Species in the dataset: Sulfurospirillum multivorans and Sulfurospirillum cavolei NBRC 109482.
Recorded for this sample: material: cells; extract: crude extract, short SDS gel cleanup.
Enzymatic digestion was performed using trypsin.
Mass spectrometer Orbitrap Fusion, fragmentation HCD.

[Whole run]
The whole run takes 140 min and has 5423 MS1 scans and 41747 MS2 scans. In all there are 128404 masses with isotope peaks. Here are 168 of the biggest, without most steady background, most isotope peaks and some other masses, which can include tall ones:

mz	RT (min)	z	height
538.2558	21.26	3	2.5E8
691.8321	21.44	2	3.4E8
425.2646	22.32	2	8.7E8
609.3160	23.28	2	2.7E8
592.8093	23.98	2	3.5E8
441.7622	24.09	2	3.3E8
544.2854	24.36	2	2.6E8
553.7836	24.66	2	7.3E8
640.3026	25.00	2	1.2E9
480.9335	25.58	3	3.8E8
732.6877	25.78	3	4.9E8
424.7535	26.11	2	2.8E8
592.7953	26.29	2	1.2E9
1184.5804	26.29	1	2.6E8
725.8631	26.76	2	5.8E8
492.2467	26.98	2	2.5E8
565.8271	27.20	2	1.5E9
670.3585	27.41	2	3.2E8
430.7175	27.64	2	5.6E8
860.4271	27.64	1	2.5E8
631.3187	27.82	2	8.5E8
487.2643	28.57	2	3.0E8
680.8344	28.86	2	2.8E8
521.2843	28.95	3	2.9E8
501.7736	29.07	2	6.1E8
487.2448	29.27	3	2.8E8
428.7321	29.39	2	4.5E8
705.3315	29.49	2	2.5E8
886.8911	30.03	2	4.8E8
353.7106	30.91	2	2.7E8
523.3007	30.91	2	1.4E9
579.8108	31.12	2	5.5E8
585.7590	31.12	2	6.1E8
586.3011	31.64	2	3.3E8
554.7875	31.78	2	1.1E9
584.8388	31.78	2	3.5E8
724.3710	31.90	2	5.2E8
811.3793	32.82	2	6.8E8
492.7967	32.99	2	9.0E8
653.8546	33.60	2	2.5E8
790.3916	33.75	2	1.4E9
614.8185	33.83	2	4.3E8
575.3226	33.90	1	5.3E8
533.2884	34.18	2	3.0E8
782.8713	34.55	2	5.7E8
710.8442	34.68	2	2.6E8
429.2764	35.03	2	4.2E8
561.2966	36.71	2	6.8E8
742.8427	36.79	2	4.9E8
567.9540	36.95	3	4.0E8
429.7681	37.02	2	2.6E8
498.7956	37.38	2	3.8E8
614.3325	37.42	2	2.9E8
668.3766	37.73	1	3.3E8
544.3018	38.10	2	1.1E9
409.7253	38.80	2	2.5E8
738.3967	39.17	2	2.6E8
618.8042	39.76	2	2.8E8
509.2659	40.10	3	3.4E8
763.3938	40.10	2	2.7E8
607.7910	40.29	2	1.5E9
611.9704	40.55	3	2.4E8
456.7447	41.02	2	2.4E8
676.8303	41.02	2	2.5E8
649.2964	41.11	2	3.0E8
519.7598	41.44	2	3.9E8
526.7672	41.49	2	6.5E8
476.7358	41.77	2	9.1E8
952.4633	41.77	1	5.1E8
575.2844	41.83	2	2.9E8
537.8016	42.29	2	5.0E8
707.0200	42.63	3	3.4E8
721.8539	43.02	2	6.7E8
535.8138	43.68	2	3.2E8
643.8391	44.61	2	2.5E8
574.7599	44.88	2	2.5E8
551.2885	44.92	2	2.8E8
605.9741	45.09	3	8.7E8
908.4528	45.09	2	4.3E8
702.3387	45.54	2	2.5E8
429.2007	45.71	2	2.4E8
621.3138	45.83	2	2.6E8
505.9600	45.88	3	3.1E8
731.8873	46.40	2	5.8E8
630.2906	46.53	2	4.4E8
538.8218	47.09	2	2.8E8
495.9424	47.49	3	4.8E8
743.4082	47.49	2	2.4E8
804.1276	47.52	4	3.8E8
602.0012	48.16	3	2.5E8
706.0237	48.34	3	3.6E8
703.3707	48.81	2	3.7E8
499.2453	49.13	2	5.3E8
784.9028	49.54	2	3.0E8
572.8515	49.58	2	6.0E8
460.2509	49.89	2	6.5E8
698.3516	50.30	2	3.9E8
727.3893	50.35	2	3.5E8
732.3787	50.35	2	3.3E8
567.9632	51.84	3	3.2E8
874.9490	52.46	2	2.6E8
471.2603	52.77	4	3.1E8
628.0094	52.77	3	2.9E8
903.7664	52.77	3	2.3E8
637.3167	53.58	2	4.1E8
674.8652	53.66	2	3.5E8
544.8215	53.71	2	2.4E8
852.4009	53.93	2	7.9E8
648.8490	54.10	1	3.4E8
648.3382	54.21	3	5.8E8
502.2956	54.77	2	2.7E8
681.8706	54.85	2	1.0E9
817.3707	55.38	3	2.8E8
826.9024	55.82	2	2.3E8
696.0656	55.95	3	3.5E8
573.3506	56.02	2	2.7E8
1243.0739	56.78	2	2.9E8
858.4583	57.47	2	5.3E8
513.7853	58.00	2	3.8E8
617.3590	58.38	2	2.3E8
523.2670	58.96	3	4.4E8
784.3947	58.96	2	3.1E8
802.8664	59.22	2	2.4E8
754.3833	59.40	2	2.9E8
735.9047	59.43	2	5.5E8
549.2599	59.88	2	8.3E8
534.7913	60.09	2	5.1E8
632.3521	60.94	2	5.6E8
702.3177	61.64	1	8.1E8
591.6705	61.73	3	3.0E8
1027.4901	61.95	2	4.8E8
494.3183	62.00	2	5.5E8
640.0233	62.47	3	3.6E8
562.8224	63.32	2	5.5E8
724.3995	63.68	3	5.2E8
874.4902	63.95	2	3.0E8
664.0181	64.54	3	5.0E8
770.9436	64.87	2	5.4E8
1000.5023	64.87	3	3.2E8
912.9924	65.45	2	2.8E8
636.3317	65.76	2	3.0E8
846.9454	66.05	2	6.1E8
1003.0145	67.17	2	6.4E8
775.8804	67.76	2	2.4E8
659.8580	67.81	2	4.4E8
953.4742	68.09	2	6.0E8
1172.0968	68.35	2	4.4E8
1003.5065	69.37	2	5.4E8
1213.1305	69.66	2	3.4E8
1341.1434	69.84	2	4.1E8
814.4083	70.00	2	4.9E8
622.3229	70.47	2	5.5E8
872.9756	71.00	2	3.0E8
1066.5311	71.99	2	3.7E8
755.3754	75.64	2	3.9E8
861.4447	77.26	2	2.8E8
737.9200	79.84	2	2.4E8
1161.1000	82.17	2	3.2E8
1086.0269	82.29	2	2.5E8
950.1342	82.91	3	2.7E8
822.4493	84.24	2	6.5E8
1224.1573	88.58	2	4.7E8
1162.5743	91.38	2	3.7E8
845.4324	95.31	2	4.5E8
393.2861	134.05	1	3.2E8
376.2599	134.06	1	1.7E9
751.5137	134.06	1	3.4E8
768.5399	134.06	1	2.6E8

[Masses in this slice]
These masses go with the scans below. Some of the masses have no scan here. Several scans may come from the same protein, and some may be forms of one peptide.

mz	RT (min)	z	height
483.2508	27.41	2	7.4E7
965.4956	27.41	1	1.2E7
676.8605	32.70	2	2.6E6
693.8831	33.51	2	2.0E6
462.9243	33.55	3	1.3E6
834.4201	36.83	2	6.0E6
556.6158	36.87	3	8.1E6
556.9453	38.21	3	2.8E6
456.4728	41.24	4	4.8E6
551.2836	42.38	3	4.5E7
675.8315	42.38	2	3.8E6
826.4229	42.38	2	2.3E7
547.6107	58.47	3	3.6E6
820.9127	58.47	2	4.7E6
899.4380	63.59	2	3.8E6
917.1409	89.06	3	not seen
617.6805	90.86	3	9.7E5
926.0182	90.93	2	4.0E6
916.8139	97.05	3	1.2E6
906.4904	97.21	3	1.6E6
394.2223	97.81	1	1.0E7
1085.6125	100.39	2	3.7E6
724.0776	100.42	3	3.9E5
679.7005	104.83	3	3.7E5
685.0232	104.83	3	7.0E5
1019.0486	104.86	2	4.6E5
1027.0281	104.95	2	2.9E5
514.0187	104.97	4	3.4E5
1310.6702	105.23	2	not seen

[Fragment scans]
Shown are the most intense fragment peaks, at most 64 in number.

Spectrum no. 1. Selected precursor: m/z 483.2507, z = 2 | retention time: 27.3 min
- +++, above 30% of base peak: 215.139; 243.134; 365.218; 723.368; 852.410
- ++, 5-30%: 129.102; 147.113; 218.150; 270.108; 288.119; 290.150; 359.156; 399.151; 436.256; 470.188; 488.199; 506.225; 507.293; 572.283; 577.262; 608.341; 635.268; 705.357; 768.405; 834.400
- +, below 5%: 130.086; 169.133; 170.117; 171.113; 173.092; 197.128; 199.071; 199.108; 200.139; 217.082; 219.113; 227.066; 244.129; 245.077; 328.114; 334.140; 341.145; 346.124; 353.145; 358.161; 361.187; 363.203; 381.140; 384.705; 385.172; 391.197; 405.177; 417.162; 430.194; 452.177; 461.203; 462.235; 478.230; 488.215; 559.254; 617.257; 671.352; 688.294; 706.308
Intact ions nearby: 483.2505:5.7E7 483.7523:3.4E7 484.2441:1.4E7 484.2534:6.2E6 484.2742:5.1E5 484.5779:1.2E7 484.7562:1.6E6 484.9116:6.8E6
Peptide matches:
* IEDTAAFAK (confidence 0.99)
Fragment assignments:
| m/z | ion |
|---|---|
| 723.368 | y7 |
| 215.139 | a2 |
| 852.410 | y8 |
| 243.134 | b2 |
| 365.218 | y3 |
| 608.341 | y6 |
| 359.156 | int DTAA |
| 436.256 | y4 |
| 218.150 | y2 |
| 507.293 | y5 |
| 834.400 | y8-H2O |
| 288.119 | int DTA |
| 147.113 | y1 |
| 270.108 | int DTA-H2O |
| 129.102 | y1-H2O |
| 290.150 | int AAF |
| 705.357 | y7-H2O |
| 244.129 | int TAA |
| 358.161 | b3 |
| 328.114 | int EDT-H2O |
| 130.086 | y1-NH3 |
| 217.082 | int DT |
| 219.113 | int AF |
| 417.162 | int EDTA |
| 200.139 | y2-H2O |
| 391.197 | int TAAF |
| 346.124 | int EDT |
| 199.071 | int DT-H2O |
| 245.077 | int ED |
| 173.092 | int TA |
| 361.187 | int AAFA |
| 227.066 | int ED-H2O |

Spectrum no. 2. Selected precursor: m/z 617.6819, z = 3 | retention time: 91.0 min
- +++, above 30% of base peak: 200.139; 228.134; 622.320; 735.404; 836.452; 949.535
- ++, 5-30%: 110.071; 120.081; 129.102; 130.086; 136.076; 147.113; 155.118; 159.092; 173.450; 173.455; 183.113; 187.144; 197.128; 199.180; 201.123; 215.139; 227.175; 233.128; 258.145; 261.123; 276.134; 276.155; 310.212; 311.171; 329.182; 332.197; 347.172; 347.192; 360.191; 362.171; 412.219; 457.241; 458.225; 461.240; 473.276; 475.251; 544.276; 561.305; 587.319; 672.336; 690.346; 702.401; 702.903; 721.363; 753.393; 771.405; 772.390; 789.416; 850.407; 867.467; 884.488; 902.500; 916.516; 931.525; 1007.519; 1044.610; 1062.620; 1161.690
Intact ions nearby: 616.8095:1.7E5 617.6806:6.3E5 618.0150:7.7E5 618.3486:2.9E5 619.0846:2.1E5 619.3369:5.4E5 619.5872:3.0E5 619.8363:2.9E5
Peptide matches:
* NLTTPYVLLTLFQAEK (confidence 0.99)
Fragment assignments:
| m/z | ion |
|---|---|
| 836.452 | y7 |
| 200.139 | a2 |
| 622.320 | y5 |
| 949.535 | y8 |
| 228.134 | b2 |
| 735.404 | y6 |
| 360.191 | int PYV |
| 261.123 | int PY |
| 1062.620 | y9 |
| 347.192 | y3 |
| 120.081 | imm F |
| 136.076 | imm Y |
| 412.219 | b4-H2O |
| 475.251 | y4 |
| 187.144 | int LT-CO |
| 199.180 | int LL-CO |
| 771.405 | b7-H2O |
| 147.113 | y1 |
| 789.416 | b7 |
| 129.102 | y1-H2O |
| 233.128 | int PY-CO |
| 215.139 | int LT |
| 276.134 | int FQ |
| 690.346 | b6 |
| 473.276 | int PYVL |
| 130.086 | y1-NH3 |
| 276.155 | y2 |
| 884.488 | b8-H2O |
| 902.500 | b8 |
| 258.145 | y2-H2O |
| 458.225 | y4-NH3 |
| 227.175 | int LL |
| 672.336 | b6-H2O |
| 931.525 | y8-H2O |
| 311.171 | b3-H2O |
| 197.128 | int LT-H2O |
| 347.172 | int FQA |
| 1044.610 | y9-H2O |
| 329.182 | b3 |
| 457.241 | y4-H2O |
| 362.171 | int TPY |
| 1161.690 | y10 |
| 772.390 | b7-NH3 |
| 702.903 | y12-H2O^2 M+1 |
| 461.240 | int TPYV |
| 702.401 | y12-H2O^2 |

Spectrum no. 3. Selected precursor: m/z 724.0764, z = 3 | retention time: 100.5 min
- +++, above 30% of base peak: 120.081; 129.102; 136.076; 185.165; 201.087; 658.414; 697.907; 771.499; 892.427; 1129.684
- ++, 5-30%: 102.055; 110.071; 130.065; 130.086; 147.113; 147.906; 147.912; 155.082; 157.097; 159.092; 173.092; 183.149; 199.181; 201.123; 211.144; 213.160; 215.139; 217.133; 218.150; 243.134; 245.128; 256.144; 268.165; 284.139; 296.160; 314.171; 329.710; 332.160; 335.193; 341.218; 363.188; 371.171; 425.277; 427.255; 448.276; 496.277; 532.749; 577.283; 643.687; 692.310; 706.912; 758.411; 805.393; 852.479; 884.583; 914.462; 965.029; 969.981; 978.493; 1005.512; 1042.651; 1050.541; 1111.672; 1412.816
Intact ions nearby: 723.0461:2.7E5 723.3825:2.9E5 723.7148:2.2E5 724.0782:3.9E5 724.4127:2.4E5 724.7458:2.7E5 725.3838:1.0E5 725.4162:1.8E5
Peptide matches:
* EALLSPFPWSGTIIPLLTSK (confidence 0.99)
Fragment assignments:
| m/z | ion |
|---|---|
| 658.414 | y6 |
| 771.499 | y7 |
| 201.087 | b2 |
| 120.081 | imm F |
| 1129.684 | y11 |
| 129.102 | y1-H2O |
| 697.907 | y13-H2O^2 |
| 314.171 | b3 |
| 284.139 | int PW |
| 1042.651 | y10 |
| 215.139 | int TI |
| 706.912 | y13^2 |
| 147.113 | y1 |
| 256.144 | int PW-CO |
| 496.277 | b5-H2O |
| 884.583 | y8 |
| 335.193 | y3 |
| 201.123 | int LS |
| 173.092 | a2 |
| 296.160 | b3-H2O |
| 758.411 | b7 |
| 329.710 | y6^2 |
| 211.144 | int IP |
| 448.276 | y4 |
| 332.160 | int SPF |
| 245.128 | int PF |
| 130.086 | y1-NH3 |
| 102.055 | a1 |
| 217.133 | int PF-CO |
| 427.255 | b4 |
| 1111.672 | y11-H2O |
| 183.149 | int IP-CO |
| 1412.816 | y13 |
| 425.277 | int TIIP |
| 371.171 | int PWS |
Probably mixed in: LVQAEVSHANILSIDTEEAK, 3+, precursor 723.05. Ions: b2 213.160, y2 218.150, b3 341.218, y5 577.283, y6 692.310, y7 805.393, y8 892.427, y9 1005.512

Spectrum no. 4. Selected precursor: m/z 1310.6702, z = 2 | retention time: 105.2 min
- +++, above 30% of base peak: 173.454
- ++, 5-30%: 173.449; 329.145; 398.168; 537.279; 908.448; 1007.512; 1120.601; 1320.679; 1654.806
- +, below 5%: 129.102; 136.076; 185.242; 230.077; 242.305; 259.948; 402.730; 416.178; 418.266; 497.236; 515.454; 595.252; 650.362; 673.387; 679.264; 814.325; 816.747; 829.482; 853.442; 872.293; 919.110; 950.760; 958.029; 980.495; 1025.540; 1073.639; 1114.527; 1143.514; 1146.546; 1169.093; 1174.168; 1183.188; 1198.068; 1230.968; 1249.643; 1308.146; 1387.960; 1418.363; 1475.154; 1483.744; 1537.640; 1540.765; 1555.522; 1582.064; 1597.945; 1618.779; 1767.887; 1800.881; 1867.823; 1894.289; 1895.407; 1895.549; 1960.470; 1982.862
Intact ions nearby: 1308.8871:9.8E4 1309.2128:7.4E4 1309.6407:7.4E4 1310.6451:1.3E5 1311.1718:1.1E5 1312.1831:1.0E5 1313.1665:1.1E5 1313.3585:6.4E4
Peptide matches:
* NDVSVGPALLNGYAELVEEIAQYR (confidence 0.99)
Fragment assignments:
| m/z | ion |
|---|---|
| 398.168 | b4-H2O |
| 1320.679 | y11 |
| 537.279 | y4 |
| 1007.512 | y8 |
| 1654.806 | y14 |
| 908.448 | y7 |
| 1120.601 | y9 |
| 329.145 | b3 |
| 230.077 | b2 |
| 497.236 | b5-H2O |
| 1767.887 | y15 |
| 136.076 | imm Y |
| 1540.765 | y13 |
| 416.178 | b4 |
| 1249.643 | y10 |
| 1483.744 | y12 |
| 853.442 | b9 |
| 650.362 | y5 |

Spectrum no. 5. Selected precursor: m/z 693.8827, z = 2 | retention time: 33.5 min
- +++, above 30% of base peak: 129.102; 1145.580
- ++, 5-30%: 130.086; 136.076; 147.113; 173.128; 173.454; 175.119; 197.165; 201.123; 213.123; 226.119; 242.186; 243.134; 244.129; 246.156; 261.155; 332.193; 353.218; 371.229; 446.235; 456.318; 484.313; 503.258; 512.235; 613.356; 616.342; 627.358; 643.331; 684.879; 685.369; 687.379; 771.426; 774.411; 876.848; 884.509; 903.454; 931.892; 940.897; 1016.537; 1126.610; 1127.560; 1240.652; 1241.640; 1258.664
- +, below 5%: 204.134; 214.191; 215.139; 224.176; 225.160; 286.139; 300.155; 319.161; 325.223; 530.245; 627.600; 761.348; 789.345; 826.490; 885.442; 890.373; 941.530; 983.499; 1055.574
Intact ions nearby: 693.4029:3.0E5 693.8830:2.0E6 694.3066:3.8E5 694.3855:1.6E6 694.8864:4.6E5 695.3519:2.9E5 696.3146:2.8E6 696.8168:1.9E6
Peptide matches:
* KIELESAIGNANK (confidence 0.99)
Fragment assignments:
| m/z | ion |
|---|---|
| 129.102 | y1-H2O |
| 1145.580 | y11 |
| 503.258 | y5 |
| 903.454 | y9 |
| 774.411 | y8 |
| 1016.537 | y10 |
| 1258.664 | y12 |
| 147.113 | y1 |
| 261.155 | y2 |
| 685.369 | prec-NH3^2 |
| 616.342 | y6 |
| 884.509 | b8 |
| 771.426 | b7 |
| 242.186 | b2 |
| 371.229 | b3 |
| 687.379 | y7 |
| 130.086 | y1-NH3 |
| 332.193 | y3 |
| 1126.610 | b11 |
| 353.218 | b3-H2O |
| 243.134 | int IE |
| 484.313 | b4 |
| 456.318 | a4 |
| 613.356 | b5 |
| 1241.640 | y12-NH3 |
| 684.879 | prec-H2O^2 |
| 1127.560 | y11-H2O |
| 446.235 | y4 |
| 244.129 | y2-NH3 |
| 1240.652 | b12 |
| 941.530 | b9 |
| 215.139 | int IE-CO |
| 1055.574 | b10 |
| 214.191 | a2 |
| 885.442 | y9-H2O |
| 224.176 | b2-H2O |
| 225.160 | b2-NH3 |

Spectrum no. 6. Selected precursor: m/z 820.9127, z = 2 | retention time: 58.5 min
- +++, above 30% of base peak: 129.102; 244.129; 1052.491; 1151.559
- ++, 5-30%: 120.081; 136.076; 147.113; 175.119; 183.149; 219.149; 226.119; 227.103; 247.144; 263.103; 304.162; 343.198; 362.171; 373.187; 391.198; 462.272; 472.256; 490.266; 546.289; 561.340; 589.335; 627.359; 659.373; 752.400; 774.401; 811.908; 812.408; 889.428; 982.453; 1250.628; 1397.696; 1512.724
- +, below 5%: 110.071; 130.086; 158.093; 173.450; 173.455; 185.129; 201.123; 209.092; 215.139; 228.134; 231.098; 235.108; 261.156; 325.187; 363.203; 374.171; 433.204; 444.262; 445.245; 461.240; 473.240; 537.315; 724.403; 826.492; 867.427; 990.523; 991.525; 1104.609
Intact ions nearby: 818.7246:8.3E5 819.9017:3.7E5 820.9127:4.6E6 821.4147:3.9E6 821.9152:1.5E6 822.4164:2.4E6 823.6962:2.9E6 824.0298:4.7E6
Peptide matches:
* KDFVVYDDILEER (confidence 0.99)
Fragment assignments:
| m/z | ion |
|---|---|
| 1052.491 | y8 |
| 1151.559 | y9 |
| 244.129 | b2 |
| 889.428 | y7 |
| 1250.628 | y10 |
| 490.266 | b4 |
| 659.373 | y5 |
| 1397.696 | y11 |
| 1512.724 | y12 |
| 774.401 | y6 |
| 589.335 | b5 |
| 462.272 | a4 |
| 391.198 | b3 |
| 304.162 | y2 |
| 226.119 | b2-H2O |
| 561.340 | a5 |
| 175.119 | y1 |
| 120.081 | imm F |
| 136.076 | imm Y |
| 362.171 | int DFV |
| 373.187 | b3-H2O |
| 812.408 | prec-H2O^2 M+1 |
| 247.144 | int FV |
| 263.103 | int DF |
| 546.289 | y4 |
| 811.908 | prec-H2O^2 |
| 752.400 | b6 |
| 472.256 | b4-H2O |
| 227.103 | b2-NH3 |
| 982.453 | b8 |
| 219.149 | int FV-CO |
| 433.204 | y3 |
| 374.171 | b3-NH3 |
| 867.427 | b7 |
| 473.240 | b4-NH3 |
| 724.403 | a6 |
| 461.240 | int DFVV |
| 235.108 | int DF-CO |
| 363.203 | a3 |
| 158.093 | y1-NH3 |

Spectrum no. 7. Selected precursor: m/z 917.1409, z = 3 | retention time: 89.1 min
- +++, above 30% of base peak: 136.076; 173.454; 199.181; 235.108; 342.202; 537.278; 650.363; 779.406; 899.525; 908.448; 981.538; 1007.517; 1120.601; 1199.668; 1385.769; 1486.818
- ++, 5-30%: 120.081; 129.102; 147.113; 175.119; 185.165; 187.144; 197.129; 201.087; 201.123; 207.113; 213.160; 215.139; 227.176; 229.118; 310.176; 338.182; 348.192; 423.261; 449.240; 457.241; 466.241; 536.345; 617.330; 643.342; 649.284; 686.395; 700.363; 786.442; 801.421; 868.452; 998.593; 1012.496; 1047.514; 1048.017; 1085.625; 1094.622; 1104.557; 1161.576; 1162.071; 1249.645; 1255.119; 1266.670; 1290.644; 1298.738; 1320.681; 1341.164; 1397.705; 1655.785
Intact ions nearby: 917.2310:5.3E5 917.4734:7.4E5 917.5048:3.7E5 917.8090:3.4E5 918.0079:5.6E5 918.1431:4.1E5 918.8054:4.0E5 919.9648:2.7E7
Relative to scan 4, the neutral mass is about 129.08 Da heavier. Shared peaks include that scan's y4, y5, y7, y8, y9, y10 and y11.
Peptide matches:
* KNDVSVGPALLN[Deamidated]GYAELVEEIAQYR (confidence 0.95)
Fragment assignments:
| m/z | ion |
|---|---|
| 908.448 | y7 |
| 235.108 | int YA |
| 1007.517 | y8 |
| 136.076 | imm Y |
| 537.278 | y4 |
| 199.181 | int LL-CO |
| 779.406 | y6 |
| 342.202 | int LLN[Deamidated] |
| 1120.601 | y9 |
| 650.363 | y5 |
| 981.538 | b10 |
| 643.342 | b6 |
| 175.119 | y1 |
| 868.452 | b9 |
| 466.241 | y3 |
| 1320.681 | y11 |
| 1249.645 | y10 |
| 207.113 | int YA-CO |
| 1094.622 | b11 |
| 338.182 | y2 |
| 227.176 | int LL |
| 201.123 | int LN[Deamidated]-CO |
| 1655.785 | y14 |
| 229.118 | int LN[Deamidated] |
| 700.363 | b7 |
| 1266.670 | b13 |
| 201.087 | int AE |
| 457.241 | b4 |
| 213.160 | int LV |
| 185.165 | int LV-CO |

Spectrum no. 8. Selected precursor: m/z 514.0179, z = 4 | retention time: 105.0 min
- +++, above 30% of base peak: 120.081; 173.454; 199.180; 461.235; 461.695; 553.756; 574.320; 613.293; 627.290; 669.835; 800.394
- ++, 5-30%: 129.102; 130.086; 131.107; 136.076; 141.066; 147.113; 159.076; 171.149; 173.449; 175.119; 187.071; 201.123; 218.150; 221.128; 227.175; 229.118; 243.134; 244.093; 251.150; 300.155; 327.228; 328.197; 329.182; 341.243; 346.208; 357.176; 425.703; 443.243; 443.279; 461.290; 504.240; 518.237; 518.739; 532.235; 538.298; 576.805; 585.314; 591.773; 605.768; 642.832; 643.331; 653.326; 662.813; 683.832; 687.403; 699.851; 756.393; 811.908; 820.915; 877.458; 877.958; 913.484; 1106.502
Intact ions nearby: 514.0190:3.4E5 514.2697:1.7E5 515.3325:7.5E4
Peptide matches:
* ADLLELNDIAFLLLDQAK with a calcium ion in place of two protons (+37.947 Da) (unlocalised) (confidence 0.90)
Fragment assignments:
| m/z | ion |
|---|---|
| 574.320 | y5 |
| 461.235 | y4 |
| 120.081 | imm F |
| 201.123 | y2-NH3 |
| 687.403 | y6 |
| 129.102 | y1-H2O |
| 329.182 | y3-NH3 |
| 820.915 | y14^2 |
| 346.208 | y3 |
| 218.150 | y2 |
| 811.908 | y14-H2O^2 |
| 699.851 | y12^2 |
| 357.176 | int ELN |
| 147.113 | y1 |
| 300.155 | b3 |
| 877.958 | y15^2 M+1 |
| 130.086 | y1-NH3 |
| 328.197 | y3-H2O |
| 756.393 | y13^2 |
| 187.071 | b2 |
| 159.076 | a2 |
| 877.458 | y15^2 |
| 643.331 | y11^2 M+1 |
| 1106.502 | b10 |
| 642.832 | y11^2 |

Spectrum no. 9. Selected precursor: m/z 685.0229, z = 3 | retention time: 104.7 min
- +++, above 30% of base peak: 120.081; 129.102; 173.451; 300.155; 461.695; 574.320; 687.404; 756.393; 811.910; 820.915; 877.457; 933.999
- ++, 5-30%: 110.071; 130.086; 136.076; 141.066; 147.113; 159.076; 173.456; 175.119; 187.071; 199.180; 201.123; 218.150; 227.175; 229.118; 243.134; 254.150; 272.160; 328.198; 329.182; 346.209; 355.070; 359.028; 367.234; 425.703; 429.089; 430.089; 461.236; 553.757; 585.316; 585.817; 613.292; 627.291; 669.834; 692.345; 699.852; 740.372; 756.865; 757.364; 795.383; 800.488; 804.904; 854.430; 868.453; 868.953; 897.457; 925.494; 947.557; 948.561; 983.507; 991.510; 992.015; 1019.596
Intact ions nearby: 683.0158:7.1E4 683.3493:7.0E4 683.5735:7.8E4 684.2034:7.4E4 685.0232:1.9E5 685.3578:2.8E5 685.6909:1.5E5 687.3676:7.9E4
The same neutral mass as scan 8, at another charge and at about the same time. Recurring here: scan 8's y3, y4, y5, y6, y12^2, y13^2, y14^2 and y15^2.
Peptide matches:
* ADLLELNDIAFLLLDQAK plus a calcium ion in place of two protons (+37.947 Da), site not determined (confidence 0.90)
Fragment assignments:
| m/z | ion |
|---|---|
| 877.457 | y15^2 |
| 820.915 | y14^2 |
| 811.910 | y14-H2O^2 |
| 300.155 | b3 |
| 756.393 | y13^2 |
| 120.081 | imm F |
| 687.404 | y6 |
| 933.999 | y16^2 |
| 129.102 | y1-H2O |
| 574.320 | y5 |
| 199.180 | int LL-CO |
| 992.015 | y17^2 M+1 |
| 187.071 | b2 |
| 868.953 | y15-H2O^2 M+1 |
| 159.076 | a2 |
| 147.113 | y1 |
| 461.236 | y4 |
| 991.510 | y17^2 |
| 201.123 | y2-NH3 |
| 227.175 | int LL |
| 329.182 | y3-NH3 |
| 868.453 | y15-H2O^2 |
| 800.488 | y7 |
| 346.209 | y3 |
| 130.086 | y1-NH3 |
| 699.852 | y12^2 |
| 925.494 | y16-NH3^2 |
| 243.134 | int LE |
| 218.150 | y2 |
| 948.561 | y8 M+1 |
| 229.118 | int DL |
| 272.160 | a3 |
| 947.557 | y8 |
| 328.198 | y3-H2O |

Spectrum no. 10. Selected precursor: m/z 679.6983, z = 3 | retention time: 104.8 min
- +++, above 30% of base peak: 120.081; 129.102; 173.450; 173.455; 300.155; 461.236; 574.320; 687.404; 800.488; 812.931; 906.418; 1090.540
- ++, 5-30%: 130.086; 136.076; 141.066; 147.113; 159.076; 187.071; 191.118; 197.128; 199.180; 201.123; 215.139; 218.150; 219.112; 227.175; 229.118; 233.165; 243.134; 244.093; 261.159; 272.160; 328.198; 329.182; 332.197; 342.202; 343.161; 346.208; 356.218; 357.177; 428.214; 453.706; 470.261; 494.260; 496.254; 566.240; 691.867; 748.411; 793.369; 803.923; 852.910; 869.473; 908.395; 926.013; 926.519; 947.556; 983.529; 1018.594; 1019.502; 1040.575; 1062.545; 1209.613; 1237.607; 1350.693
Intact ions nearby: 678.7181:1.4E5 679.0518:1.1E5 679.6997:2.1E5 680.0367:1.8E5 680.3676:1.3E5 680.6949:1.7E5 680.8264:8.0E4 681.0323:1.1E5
Compared with scan 8, this peptide measures about 15.97 Da lighter. Recurring here: scan 8's b2, b3, y1, y2, y3, y4, y5 and y6. Shifted by that mass, divided by the ion's charge: that scan's b10 to 1090.540, y12^2 to 691.867, y13^2 to 748.411, y14^2 to 812.931, y15^2 to 869.473.
Peptide matches:
* ADLLELNDIAFLLLDQAK + a sodium ion in place of a proton (+21.982 Da) (site open) (confidence 0.90)
Fragment assignments:
| m/z | ion |
|---|---|
| 687.404 | y6 |
| 120.081 | imm F |
| 574.320 | y5 |
| 461.236 | y4 |
| 800.488 | y7 |
| 906.418 | b8 |
| 300.155 | b3 |
| 129.102 | y1-H2O |
| 812.931 | y14^2 |
| 1090.540 | b10 |
| 199.180 | int LL-CO |
| 869.473 | y15^2 |
| 1237.607 | b11 |
| 1018.594 | y9 |
| 947.556 | y8 |
| 147.113 | y1 |
| 187.071 | b2 |
| 346.208 | y3 |
| 218.150 | y2 |
| 329.182 | y3-NH3 |
| 748.411 | y13^2 |
| 233.165 | int FL-CO |
| 227.175 | int LL |
| 243.134 | int LE |
| 803.923 | y14-H2O^2 |
| 261.159 | int FL |
| 926.519 | y16^2 M+1 |
| 328.198 | y3-H2O |
| 1019.502 | b9 |
| 244.093 | int DQ |
| 159.076 | a2 |
| 1350.693 | b12 |
| 691.867 | y12^2 |
| 357.177 | int ELN |
| 926.013 | y16^2 |
| 201.123 | y2-NH3 |
| 215.139 | int LE-CO |
| 130.086 | y1-NH3 |
| 191.118 | int AF-CO |
| 1209.613 | a11 |
| 229.118 | int DL |
| 1062.545 | a10 |
| 332.197 | int IAF |
| 356.218 | int LLE |
| 219.112 | int AF |
| 470.261 | int LELN |
| 983.529 | y17^2 |
| 272.160 | a3 |
| 342.202 | int DLL |
| 428.214 | int LDQA |

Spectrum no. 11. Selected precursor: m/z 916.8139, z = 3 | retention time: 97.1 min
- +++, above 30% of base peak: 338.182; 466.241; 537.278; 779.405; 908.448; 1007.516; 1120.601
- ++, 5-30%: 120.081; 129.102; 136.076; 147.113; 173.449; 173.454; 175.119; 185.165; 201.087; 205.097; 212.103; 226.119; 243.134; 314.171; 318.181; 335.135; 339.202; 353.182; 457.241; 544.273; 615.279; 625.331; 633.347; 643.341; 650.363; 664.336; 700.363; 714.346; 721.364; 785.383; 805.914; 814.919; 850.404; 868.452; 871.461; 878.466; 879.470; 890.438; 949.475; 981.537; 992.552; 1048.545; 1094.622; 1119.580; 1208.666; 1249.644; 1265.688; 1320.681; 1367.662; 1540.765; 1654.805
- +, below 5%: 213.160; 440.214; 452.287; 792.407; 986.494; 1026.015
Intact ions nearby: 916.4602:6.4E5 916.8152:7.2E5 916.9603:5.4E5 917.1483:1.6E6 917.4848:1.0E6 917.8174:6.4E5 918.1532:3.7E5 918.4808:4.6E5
Relative to scan 7, the neutral mass is about 0.98 Da lighter. Shared peaks include scan 7's y4, y5, y6, y7, y8, y9, y10 and y11. Shifted by that mass: scan 7's b13 to 1265.688, y14 to 1654.805.
Peptide matches:
* KNDVSVGPALLNGYAELVEEIAQYR (confidence 0.99)
Fragment assignments:
| m/z | ion |
|---|---|
| 908.448 | y7 |
| 1007.516 | y8 |
| 537.278 | y4 |
| 779.405 | y6 |
| 466.241 | y3 |
| 1120.601 | y9 |
| 338.182 | y2 |
| 650.363 | y5 |
| 643.341 | b6 |
| 1249.644 | y10 |
| 1320.681 | y11 |
| 981.537 | b10 |
| 136.076 | imm Y |
| 175.119 | y1 |
| 868.452 | b9 |
| 633.347 | b13^2 |
| 1094.622 | b11 |
| 457.241 | b4 |
| 700.363 | b7 |
| 1540.765 | y13 |
| 544.273 | b5 |
| 1265.688 | b13 |
| 201.087 | int AE |
| 625.331 | y10^2 |
| 314.171 | int AEL |
| 226.119 | b2-NH3 |
| 339.202 | int GPAL |
| 814.919 | b16^2 |
| 1208.666 | b12 |
| 890.438 | y7-H2O |
| 1654.805 | y14 |
| 805.914 | b16-H2O^2 |
| 185.165 | int LV-CO |
| 243.134 | int EL |
| 871.461 | b17^2 |
| 335.135 | int NGY |
| 440.214 | b4-NH3 |
| 213.160 | int LV |

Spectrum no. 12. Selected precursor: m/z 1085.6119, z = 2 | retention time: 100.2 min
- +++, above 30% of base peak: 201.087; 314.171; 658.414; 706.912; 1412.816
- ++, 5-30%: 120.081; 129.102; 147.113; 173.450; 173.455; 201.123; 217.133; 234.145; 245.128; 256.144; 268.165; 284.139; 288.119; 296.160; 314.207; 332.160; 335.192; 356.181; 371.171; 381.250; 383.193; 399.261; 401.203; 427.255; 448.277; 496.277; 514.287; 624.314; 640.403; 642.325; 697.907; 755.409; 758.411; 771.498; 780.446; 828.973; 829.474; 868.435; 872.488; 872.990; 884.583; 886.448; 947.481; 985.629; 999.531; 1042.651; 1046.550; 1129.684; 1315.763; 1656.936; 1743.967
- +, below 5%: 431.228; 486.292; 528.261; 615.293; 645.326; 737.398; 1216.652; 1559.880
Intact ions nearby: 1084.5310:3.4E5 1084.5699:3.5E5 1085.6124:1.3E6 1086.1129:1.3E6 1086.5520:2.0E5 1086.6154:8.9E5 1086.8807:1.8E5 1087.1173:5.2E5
The same neutral mass as scan 3, in a different charge state and at about the same time. Shared peaks include scan 3's y4, y6, y7, y8, y10, y11, y13 and y13^2.
Peptide matches:
* EALLSPFPWSGTIIPLLTSK (confidence 0.99)
Fragment assignments:
| m/z | ion |
|---|---|
| 658.414 | y6 |
| 1412.816 | y13 |
| 314.171 | b3 |
| 706.912 | y13^2 |
| 201.087 | b2 |
| 1656.936 | y15 |
| 1129.684 | y11 |
| 771.498 | y7 |
| 335.192 | y3 |
| 496.277 | b5-H2O |
| 1042.651 | y10 |
| 829.474 | y15^2 M+1 |
| 828.973 | y15^2 |
| 514.287 | b5 |
| 872.990 | y16^2 M+1 |
| 217.133 | int PF-CO |
| 284.139 | int PW |
| 296.160 | b3-H2O |
| 427.255 | b4 |
| 245.128 | int PF |
| 780.446 | y14^2 |
| 201.123 | int LS |
| 120.081 | imm F |
| 448.277 | y4 |
| 1743.967 | y16 |
| 332.160 | int SPF |
| 872.488 | y16^2 |
| 642.325 | int PWSGTI |
| 697.907 | y13-H2O^2 |
| 234.145 | y2 |
| 314.207 | int LLS |
| 884.583 | y8 |
| 256.144 | int PW-CO |
| 758.411 | b7 |
| 1315.763 | y12 |
| 147.113 | y1 |
| 399.261 | a4 |
| 129.102 | y1-H2O |
| 371.171 | int PWS |
| 640.403 | y6-H2O |
| 985.629 | y9 |
| 528.261 | int PFPW |
| 486.292 | a5 |
| 1559.880 | y14 |
| 615.293 | int PFPWS |

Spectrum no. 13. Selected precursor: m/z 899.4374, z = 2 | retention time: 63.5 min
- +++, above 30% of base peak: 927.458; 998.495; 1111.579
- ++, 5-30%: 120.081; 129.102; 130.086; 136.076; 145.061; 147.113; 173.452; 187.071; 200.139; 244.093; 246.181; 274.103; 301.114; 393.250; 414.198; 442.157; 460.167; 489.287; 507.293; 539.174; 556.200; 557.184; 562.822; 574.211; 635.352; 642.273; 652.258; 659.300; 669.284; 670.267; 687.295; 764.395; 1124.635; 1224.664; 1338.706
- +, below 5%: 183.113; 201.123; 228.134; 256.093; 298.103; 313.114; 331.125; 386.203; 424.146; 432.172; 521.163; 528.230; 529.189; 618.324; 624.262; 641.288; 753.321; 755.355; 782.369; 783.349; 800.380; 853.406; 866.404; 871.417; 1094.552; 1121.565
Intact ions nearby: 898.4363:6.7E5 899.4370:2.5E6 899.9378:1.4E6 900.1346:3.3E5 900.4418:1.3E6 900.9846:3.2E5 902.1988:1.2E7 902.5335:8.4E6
Peptide matches:
* SGEGENILAYEQNFVK (confidence 0.99)
Fragment assignments:
| m/z | ion |
|---|---|
| 1111.579 | y9 |
| 998.495 | y8 |
| 927.458 | y7 |
| 687.295 | b7 |
| 764.395 | y6 |
| 557.184 | b6-NH3 |
| 1338.706 | y11 |
| 1224.664 | y10 |
| 635.352 | y5 |
| 670.267 | b7-NH3 |
| 187.071 | int GE |
| 669.284 | b7-H2O |
| 136.076 | imm Y |
| 507.293 | y4 |
| 574.211 | b6 |
| 442.157 | b5-H2O |
| 274.103 | b3 |
| 129.102 | y1-H2O |
| 147.113 | y1 |
| 301.114 | int GEN |
| 556.200 | b6-H2O |
| 659.300 | a7 |
| 145.061 | b2 |
| 460.167 | b5 |
| 120.081 | imm F |
| 393.250 | y3 |
| 246.181 | y2 |
| 244.093 | int EN |
| 130.086 | y1-NH3 |
| 414.198 | int GENI |
| 200.139 | int NI-CO |
| 331.125 | b4 |
| 800.380 | b8 |
| 228.134 | int NI |
| 871.417 | b9 |
| 618.324 | y5-NH3 |
| 782.369 | b8-H2O |
| 1094.552 | y9-NH3 |
| 256.093 | b3-H2O |
| 783.349 | b8-NH3 |
| 432.172 | a5 |
| 313.114 | b4-H2O |
| 853.406 | b9-H2O |

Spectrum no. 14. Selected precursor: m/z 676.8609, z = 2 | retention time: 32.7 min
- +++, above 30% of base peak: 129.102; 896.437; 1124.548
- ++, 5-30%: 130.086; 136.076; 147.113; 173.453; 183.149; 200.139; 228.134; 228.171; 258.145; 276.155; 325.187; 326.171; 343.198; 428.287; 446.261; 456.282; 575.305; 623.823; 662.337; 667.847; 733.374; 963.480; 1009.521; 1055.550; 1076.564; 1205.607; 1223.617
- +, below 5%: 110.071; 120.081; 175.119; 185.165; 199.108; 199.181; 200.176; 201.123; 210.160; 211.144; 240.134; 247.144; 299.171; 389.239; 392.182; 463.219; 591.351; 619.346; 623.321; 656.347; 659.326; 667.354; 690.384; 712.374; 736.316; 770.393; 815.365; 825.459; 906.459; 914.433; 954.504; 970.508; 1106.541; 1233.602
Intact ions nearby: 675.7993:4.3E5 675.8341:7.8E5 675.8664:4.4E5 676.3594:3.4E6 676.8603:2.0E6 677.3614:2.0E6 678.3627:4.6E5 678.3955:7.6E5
Peptide matches:
* KVDIYASEGLEK picked at isotope +1 (confidence 0.99)
Fragment assignments:
| m/z | ion |
|---|---|
| 129.102 | y1-H2O |
| 1124.548 | y10 |
| 896.437 | y8 |
| 733.374 | y7 |
| 1223.617 | y11 |
| 1009.521 | y9 |
| 446.261 | y4 |
| 147.113 | y1 |
| 662.337 | y6 |
| 343.198 | b3 |
| 136.076 | imm Y |
| 428.287 | a4 |
| 258.145 | y2-H2O |
| 276.155 | y2 |
| 130.086 | y1-NH3 |
| 228.171 | b2 |
| 667.847 | prec-NH3^2 |
| 456.282 | b4 |
| 963.480 | b9 |
| 1205.607 | b11 |
| 1076.564 | b10 |
| 326.171 | b3-NH3 |
| 575.305 | y5 |
| 325.187 | b3-H2O |
| 211.144 | b2-NH3 |
| 591.351 | a5 |
| 210.160 | b2-H2O |
| 200.176 | a2 |
| 619.346 | b5 |
| 667.354 | prec-H2O^2 |
| 463.219 | int DIYA |
| 690.384 | b6 |
| 389.239 | y3 |
| 392.182 | int DIY |
| 906.459 | b8 |
| 1106.541 | y10-H2O |

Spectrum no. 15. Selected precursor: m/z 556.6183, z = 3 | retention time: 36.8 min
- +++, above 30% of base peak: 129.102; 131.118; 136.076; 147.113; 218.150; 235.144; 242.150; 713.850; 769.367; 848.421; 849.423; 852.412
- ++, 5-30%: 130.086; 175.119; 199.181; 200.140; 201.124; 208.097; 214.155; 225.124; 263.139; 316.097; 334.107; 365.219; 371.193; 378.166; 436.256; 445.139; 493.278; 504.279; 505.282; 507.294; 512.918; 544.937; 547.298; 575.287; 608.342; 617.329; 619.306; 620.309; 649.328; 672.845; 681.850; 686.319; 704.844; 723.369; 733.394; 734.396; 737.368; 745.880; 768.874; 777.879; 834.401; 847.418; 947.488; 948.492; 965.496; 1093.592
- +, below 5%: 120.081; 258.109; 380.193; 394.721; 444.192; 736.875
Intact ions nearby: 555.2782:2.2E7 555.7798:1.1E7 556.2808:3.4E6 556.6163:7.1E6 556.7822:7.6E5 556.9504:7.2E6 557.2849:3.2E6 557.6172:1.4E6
Relative to scan 1, this peptide measures about 702.35 Da heavier. Recurring here: that scan's y1, y2, y3, y4, y5, y6, y7 and y8.
Peptide matches:
* LQEGM[Oxidation]KIEDTAAFAK (confidence 0.99)
Fragment assignments:
| m/z | ion |
|---|---|
| 242.150 | b2 |
| 129.102 | y1-H2O |
| 852.412 | y8 |
| 713.850 | y13^2 |
| 218.150 | y2 |
| 769.367 | y14-NH3^2 |
| 147.113 | y1 |
| 681.850 | y13-CH4SO^2 |
| 225.124 | b2-NH3 |
| 965.496 | y9 |
| 365.219 | y3 |
| 608.342 | y6 |
| 723.369 | y7 |
| 704.844 | y13-H2O^2 |
| 649.328 | y12^2 |
| 436.256 | y4 |
| 130.086 | y1-NH3 |
| 507.294 | y5 |
| 547.298 | y10^2 |
| 617.329 | y12-CH4SO^2 |
| 316.097 | int EGM[Oxidation]-H2O |
| 1093.592 | y10 |
| 768.874 | y14-H2O^2 |
| 777.879 | y14^2 |
| 201.124 | y2-NH3 |
| 334.107 | int EGM[Oxidation] |
| 947.488 | y9-H2O |
| 686.319 | b6-NH3 |
| 200.140 | y2-H2O |
| 214.155 | a2 |
| 745.880 | y14-CH4SO^2 |
| 834.401 | y8-H2O |
| 371.193 | b3 |
| 258.109 | int QE |
| 120.081 | imm F |
Probably mixed in: YVDIDTVER, 2+, precursor 555.28. Ions: y1 175.119, b2 263.139, b3 378.166, y4 504.279, y5 619.306, y7 847.418

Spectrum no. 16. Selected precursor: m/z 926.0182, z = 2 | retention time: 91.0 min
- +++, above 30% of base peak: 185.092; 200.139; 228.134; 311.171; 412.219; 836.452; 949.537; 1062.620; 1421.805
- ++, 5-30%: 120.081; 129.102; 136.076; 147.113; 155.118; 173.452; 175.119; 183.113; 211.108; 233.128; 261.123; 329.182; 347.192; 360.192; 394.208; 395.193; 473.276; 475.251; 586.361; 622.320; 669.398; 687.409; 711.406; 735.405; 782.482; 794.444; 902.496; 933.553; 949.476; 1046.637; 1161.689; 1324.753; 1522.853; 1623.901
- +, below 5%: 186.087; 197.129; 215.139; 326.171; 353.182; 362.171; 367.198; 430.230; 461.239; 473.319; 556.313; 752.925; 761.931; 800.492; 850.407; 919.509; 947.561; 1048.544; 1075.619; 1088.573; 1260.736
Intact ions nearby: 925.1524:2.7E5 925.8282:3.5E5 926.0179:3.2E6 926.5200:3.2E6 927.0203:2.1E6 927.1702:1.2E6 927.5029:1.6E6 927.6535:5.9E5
The same neutral mass as scan 2, in a different charge state and at about the same time. The peaks in common include scan 2's y3, y4, y5, y6, y7, y8, y9 and y10.
Peptide matches:
* NLTTPYVLLTLFQAEK (confidence 0.99)
Fragment assignments:
| m/z | ion |
|---|---|
| 1421.805 | y12 |
| 200.139 | a2 |
| 228.134 | b2 |
| 412.219 | b4-H2O |
| 311.171 | b3-H2O |
| 1062.620 | y9 |
| 949.537 | y8 |
| 836.452 | y7 |
| 622.320 | y5 |
| 1161.689 | y10 |
| 360.192 | int PYV |
| 1522.853 | y13 |
| 329.182 | b3 |
| 735.405 | y6 |
| 261.123 | int PY |
| 1623.901 | y14 |
| 473.276 | int PYVL |
| 475.251 | y4 |
| 586.361 | int PYVLL |
| 233.128 | int PY-CO |
| 1324.753 | y11 |
| 347.192 | y3 |
| 711.406 | y12^2 |
| 687.409 | int PYVLLT |
| 136.076 | imm Y |
| 129.102 | y1-H2O |
| 120.081 | imm F |
| 147.113 | y1 |
| 211.108 | b2-NH3 |
| 902.496 | b8 |
| 461.239 | int TPYV |
| 430.230 | b4 |
| 362.171 | int TPY |
| 761.931 | y13^2 |
| 215.139 | int LT |
| 197.129 | int LT-H2O |
| 752.925 | y13-H2O^2 |

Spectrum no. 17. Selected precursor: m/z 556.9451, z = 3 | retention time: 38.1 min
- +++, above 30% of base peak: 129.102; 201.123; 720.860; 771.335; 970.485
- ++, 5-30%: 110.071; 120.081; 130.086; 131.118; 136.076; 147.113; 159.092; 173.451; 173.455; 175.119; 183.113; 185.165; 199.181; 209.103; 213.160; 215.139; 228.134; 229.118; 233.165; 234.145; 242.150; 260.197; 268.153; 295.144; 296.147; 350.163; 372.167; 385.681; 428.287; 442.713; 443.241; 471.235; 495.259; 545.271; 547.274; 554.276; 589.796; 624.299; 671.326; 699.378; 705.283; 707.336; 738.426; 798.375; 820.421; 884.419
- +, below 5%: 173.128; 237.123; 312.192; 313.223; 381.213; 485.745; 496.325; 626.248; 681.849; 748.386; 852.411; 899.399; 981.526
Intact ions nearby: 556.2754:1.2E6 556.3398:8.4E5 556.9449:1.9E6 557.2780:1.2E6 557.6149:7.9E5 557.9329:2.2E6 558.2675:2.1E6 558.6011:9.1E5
Peptide matches: not identified

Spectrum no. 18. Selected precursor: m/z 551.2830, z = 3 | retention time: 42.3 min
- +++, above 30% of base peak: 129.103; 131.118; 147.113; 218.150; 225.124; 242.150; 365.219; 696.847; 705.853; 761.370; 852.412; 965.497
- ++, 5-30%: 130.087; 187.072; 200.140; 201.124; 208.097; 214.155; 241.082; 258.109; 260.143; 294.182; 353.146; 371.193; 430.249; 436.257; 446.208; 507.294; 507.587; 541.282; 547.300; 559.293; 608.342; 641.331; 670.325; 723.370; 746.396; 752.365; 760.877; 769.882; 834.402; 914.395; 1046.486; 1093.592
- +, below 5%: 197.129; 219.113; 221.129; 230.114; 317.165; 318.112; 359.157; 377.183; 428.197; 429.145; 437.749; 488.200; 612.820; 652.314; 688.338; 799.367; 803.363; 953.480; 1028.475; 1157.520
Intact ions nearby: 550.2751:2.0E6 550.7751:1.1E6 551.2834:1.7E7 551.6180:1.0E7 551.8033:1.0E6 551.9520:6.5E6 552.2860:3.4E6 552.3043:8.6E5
Compared with scan 15, the neutral mass is about 16.01 Da lighter. Shared peaks include scan 15's y4, y5, y6, y7, y8, y9, y10 and y10^2. Moved by the same mass, divided by the ion's charge: that scan's y12^2 to 641.331, y13^2 to 705.853, y14^2 to 769.882.
Peptide matches:
* LQEGMKIEDTAAFAK (confidence 0.99)
Fragment assignments:
| m/z | ion |
|---|---|
| 129.103 | y1-H2O |
| 705.853 | y13^2 |
| 761.370 | y14-NH3^2 |
| 852.412 | y8 |
| 242.150 | b2 |
| 965.497 | y9 |
| 696.847 | y13-H2O^2 |
| 365.219 | y3 |
| 218.150 | y2 |
| 147.113 | y1 |
| 225.124 | b2-NH3 |
| 723.370 | y7 |
| 608.342 | y6 |
| 641.331 | y12^2 |
| 547.300 | y10^2 |
| 436.257 | y4 |
| 130.087 | y1-NH3 |
| 507.294 | y5 |
| 760.877 | y14-H2O^2 |
| 769.882 | y14^2 |
| 258.109 | int QE |
| 670.325 | b6-NH3 |
| 1093.592 | y10 |
| 260.143 | int MK |
| 187.072 | int EG |
| 430.249 | int GMKI |
| 834.402 | y8-H2O |
| 214.155 | a2 |
| 200.140 | y2-H2O |
| 201.124 | y2-NH3 |
| 371.193 | b3 |
| 446.208 | int EGMK |
| 612.820 | y11^2 |
| 318.112 | int EGM |
| 219.113 | int AF |
| 359.157 | int DTAA |
| 230.114 | int QE-CO |
| 317.165 | int GMK |

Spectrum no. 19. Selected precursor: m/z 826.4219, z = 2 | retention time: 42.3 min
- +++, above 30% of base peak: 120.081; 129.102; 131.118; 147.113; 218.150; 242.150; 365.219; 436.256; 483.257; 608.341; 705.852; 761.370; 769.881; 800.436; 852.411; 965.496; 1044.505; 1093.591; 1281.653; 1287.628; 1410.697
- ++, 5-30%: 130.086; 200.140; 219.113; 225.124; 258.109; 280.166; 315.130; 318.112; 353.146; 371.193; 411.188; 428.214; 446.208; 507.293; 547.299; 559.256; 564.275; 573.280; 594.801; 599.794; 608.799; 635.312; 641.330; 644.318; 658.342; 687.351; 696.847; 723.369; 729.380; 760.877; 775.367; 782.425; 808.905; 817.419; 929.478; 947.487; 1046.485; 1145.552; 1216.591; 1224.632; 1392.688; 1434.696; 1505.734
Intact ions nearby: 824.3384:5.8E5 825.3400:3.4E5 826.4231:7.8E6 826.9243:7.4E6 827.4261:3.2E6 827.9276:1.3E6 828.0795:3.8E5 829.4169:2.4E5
Same neutral mass as scan 18, at another charge and at about the same time. The peaks in common include that scan's y7, y8, y9, y10, y10^2, y12^2, y13^2 and y14^2.
Peptide matches:
* LQEGMKIEDTAAFAK (confidence 0.99)
Fragment assignments:
| m/z | ion |
|---|---|
| 242.150 | b2 |
| 965.496 | y9 |
| 218.150 | y2 |
| 852.411 | y8 |
| 129.102 | y1-H2O |
| 365.219 | y3 |
| 705.852 | y13^2 |
| 1093.591 | y10 |
| 147.113 | y1 |
| 608.341 | y6 |
| 1410.697 | y13 |
| 1281.653 | y12 |
| 1287.628 | b12 |
| 120.081 | imm F |
| 761.370 | y14-NH3^2 |
| 436.256 | y4 |
| 769.881 | y14^2 |
| 1044.505 | b9 |
| 800.436 | b7 |
| 371.193 | b3 |
| 225.124 | b2-NH3 |
| 723.369 | y7 |
| 641.330 | y12^2 |
| 608.799 | b11^2 |
| 559.256 | b5 |
| 817.419 | prec-H2O^2 |
| 130.086 | y1-NH3 |
| 760.877 | y14-H2O^2 |
| 696.847 | y13-H2O^2 |
| 428.214 | b4 |
| 644.318 | b12^2 |
| 1434.696 | b13 |
| 1224.632 | y11 |
| 687.351 | b6 |
| 599.794 | b11-H2O^2 |
| 507.293 | y5 |
| 200.140 | y2-H2O |
| 1216.591 | b11 |
| 929.478 | b8 |
| 573.280 | b10^2 |
| 782.425 | b7-H2O |
| 1505.734 | b14 |
| 258.109 | int QE |
| 1392.688 | y13-H2O |
| 318.112 | int EGM |
| 547.299 | y10^2 |
| 947.487 | y9-H2O |
| 446.208 | int EGMK |
| 635.312 | b12-H2O^2 |
| 219.113 | int AF |
| 315.130 | int QEG |
| 1145.552 | b10 |
| 411.188 | b4-NH3 |
| 564.275 | b10-H2O^2 |

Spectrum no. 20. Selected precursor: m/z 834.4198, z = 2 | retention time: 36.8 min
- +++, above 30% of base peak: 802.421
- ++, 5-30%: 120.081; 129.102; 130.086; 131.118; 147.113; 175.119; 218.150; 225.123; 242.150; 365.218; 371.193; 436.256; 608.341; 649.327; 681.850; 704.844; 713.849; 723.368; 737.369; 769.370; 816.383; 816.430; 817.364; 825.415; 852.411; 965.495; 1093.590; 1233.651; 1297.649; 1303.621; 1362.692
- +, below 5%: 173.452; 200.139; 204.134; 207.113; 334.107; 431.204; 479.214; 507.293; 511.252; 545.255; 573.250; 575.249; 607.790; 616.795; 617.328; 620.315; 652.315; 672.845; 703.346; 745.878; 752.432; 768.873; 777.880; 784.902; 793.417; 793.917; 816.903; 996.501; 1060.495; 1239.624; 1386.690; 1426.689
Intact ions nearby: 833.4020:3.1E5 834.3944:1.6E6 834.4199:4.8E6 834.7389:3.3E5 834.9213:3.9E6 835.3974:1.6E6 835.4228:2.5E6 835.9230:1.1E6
Same neutral mass as scan 15, at another charge and at about the same time. Recurring here: scan 15's y6, y7, y8, y9, y10, y12^2, y13^2 and y14^2.
Peptide matches:
* LQEGM[Oxidation]KIEDTAAFAK (confidence 0.99)
Fragment assignments:
| m/z | ion |
|---|---|
| 802.421 | prec-CH4SO^2 |
| 218.150 | y2 |
| 242.150 | b2 |
| 129.102 | y1-H2O |
| 965.495 | y9 |
| 365.218 | y3 |
| 852.411 | y8 |
| 147.113 | y1 |
| 608.341 | y6 |
| 120.081 | imm F |
| 713.849 | y13^2 |
| 1093.590 | y10 |
| 436.256 | y4 |
| 681.850 | y13-CH4SO^2 |
| 769.370 | y14-NH3^2 |
| 225.123 | b2-NH3 |
| 723.368 | y7 |
| 371.193 | b3 |
| 130.086 | y1-NH3 |
| 1362.692 | y13-CH4SO |
| 1303.621 | b12 |
| 704.844 | y13-H2O^2 |
| 649.327 | y12^2 |
| 825.415 | prec-H2O^2 |
| 1233.651 | y12-CH4SO |
| 1297.649 | y12 |
| 816.430 | b7 |
| 1239.624 | b12-CH4SO |
| 652.315 | b12^2 |
| 1060.495 | b9 |
| 1426.689 | y13 |
| 745.878 | y14-CH4SO^2 |
| 752.432 | b7-CH4SO |
| 507.293 | y5 |
| 616.795 | b11^2 |
| 777.880 | y14^2 |
| 703.346 | b6 |
| 996.501 | b9-CH4SO |
| 768.873 | y14-H2O^2 |
| 617.328 | y12-CH4SO^2 |
| 200.139 | y2-H2O |
| 607.790 | b11-H2O^2 |
| 575.249 | b5 |
| 334.107 | int EGM[Oxidation] |
| 511.252 | b5-CH4SO |
| 1386.690 | b13-CH4SO |

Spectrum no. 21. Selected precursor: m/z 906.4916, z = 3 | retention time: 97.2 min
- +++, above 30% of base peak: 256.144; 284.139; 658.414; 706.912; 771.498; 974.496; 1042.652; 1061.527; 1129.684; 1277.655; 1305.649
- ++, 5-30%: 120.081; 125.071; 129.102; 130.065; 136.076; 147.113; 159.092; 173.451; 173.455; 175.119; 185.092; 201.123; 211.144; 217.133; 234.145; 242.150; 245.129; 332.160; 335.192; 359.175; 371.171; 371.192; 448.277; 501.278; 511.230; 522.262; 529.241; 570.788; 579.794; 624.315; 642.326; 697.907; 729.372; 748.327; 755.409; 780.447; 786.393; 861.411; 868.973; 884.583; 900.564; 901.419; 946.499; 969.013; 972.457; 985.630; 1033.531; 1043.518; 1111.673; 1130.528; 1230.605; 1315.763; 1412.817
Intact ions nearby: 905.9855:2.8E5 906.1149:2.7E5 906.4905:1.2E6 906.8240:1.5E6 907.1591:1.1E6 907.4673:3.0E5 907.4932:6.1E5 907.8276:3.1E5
Compared with scan 12, this peptide measures about 547.24 Da heavier. Shared peaks include that scan's y8, y9, y10, y11, y12, y13, y13^2 and y14^2. Shifted by that mass: scan 12's b2 to 748.327 (b6 here), b3 to 861.411 (b7 here), b4 to 974.496 (b8 here), b5 to 1061.527 (b9 here), b7 to 1305.649 (b11 here).
Peptide matches:
* EFDREALLSPFPWSGTIIPLLTSK (confidence 0.99)
Fragment assignments:
| m/z | ion |
|---|---|
| 1305.649 | b11 |
| 658.414 | y6 |
| 1061.527 | b9 |
| 1129.684 | y11 |
| 974.496 | b8 |
| 706.912 | y13^2 |
| 284.139 | int PW |
| 1042.652 | y10 |
| 1277.655 | a11 |
| 771.498 | y7 |
| 256.144 | int PW-CO |
| 1043.518 | b9-H2O |
| 1412.817 | y13 |
| 697.907 | y13-H2O^2 |
| 861.411 | b7 |
| 884.583 | y8 |
| 371.171 | int PWS |
| 335.192 | y3 |
| 985.630 | y9 |
| 217.133 | int PF-CO |
| 1315.763 | y12 |
| 245.129 | int PF |
| 120.081 | imm F |
| 642.326 | int PWSGTI |
| 946.499 | a8 |
| 1111.673 | y11-H2O |
| 234.145 | y2 |
| 448.277 | y4 |
| 748.327 | b6 |
| 579.794 | b10^2 |
| 129.102 | y1-H2O |
| 570.788 | b10-H2O^2 |
| 1033.531 | a9 |
| 522.262 | b9-H2O^2 |
| 147.113 | y1 |
| 211.144 | int IP |
| 185.092 | int SP |
| 780.447 | y14^2 |
| 201.123 | int LS |
| 529.241 | int PWSGT |
| 332.160 | int SPF |

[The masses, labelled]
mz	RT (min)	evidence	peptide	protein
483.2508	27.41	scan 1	IEDTAAFAK	htpG
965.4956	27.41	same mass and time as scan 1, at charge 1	IEDTAAFAK	htpG
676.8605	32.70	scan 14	KVDIYASEGLEK picked at isotope +1	Membrane protein (A0AA86ANE2)
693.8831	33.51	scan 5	KIELESAIGNANK	Membrane protein (A0AA86ANE2)
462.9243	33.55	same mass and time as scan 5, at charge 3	KIELESAIGNANK	Membrane protein (A0AA86ANE2)
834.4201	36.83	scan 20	LQEGM[Oxidation]KIEDTAAFAK	htpG
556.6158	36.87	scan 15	LQEGM[Oxidation]KIEDTAAFAK	htpG
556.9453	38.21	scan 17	not assigned	-
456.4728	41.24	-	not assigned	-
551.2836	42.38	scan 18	LQEGMKIEDTAAFAK	htpG
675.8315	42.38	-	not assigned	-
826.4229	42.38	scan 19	LQEGMKIEDTAAFAK	htpG
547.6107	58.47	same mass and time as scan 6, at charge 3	KDFVVYDDILEER	Membrane protein (A0AA86ANE2)
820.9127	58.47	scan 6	KDFVVYDDILEER	Membrane protein (A0AA86ANE2)
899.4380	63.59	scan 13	SGEGENILAYEQNFVK	Membrane protein (A0AA86ANE2)
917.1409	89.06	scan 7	KNDVSVGPALLN[Deamidated]GYAELVEEIAQYR	Membrane protein (A0AA86ANE2)
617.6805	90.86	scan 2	NLTTPYVLLTLFQAEK	Membrane protein (A0AA86ANE2)
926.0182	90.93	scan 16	NLTTPYVLLTLFQAEK	Membrane protein (A0AA86ANE2)
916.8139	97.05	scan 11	KNDVSVGPALLNGYAELVEEIAQYR	Membrane protein (A0AA86ANE2)
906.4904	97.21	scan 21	EFDREALLSPFPWSGTIIPLLTSK	Membrane protein (A0AA86ANE2)
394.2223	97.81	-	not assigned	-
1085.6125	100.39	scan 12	EALLSPFPWSGTIIPLLTSK	Membrane protein (A0AA86ANE2)
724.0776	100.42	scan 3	EALLSPFPWSGTIIPLLTSK	Membrane protein (A0AA86ANE2)
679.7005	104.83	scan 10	ADLLELNDIAFLLLDQAK, carrying a sodium ion in place of a proton (+21.982 Da) at an undetermined site	htpG
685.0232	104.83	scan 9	ADLLELNDIAFLLLDQAK and a calcium ion in place of two protons (+37.947 Da), position not fixed by the fragments	htpG
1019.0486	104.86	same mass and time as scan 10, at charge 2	ADLLELNDIAFLLLDQAK, carrying a sodium ion in place of a proton (+21.982 Da) at an undetermined site	htpG
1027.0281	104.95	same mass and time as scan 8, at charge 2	ADLLELNDIAFLLLDQAK with a calcium ion in place of two protons (+37.947 Da); the site is not settled	htpG
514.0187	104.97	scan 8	ADLLELNDIAFLLLDQAK with a calcium ion in place of two protons (+37.947 Da) (unlocalised)	htpG
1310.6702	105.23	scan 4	NDVSVGPALLNGYAELVEEIAQYR	Membrane protein (A0AA86ANE2)

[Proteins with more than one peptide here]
- Scans 1, 8, 9, 10, 15, 18, 19 and 20: 3 peptides of Chaperone protein HtpG (htpG, A0AA86AMI3). These scans cover residues 581-613 of its 623 residues.
- Scans 2, 3, 4, 5, 6, 7, 11, 12, 13, 14, 16 and 21: 9 peptides of Membrane protein (SMUL_2650, A0AA86ANE2). These scans cover residues 25-37 and 64-169 of its 199 residues.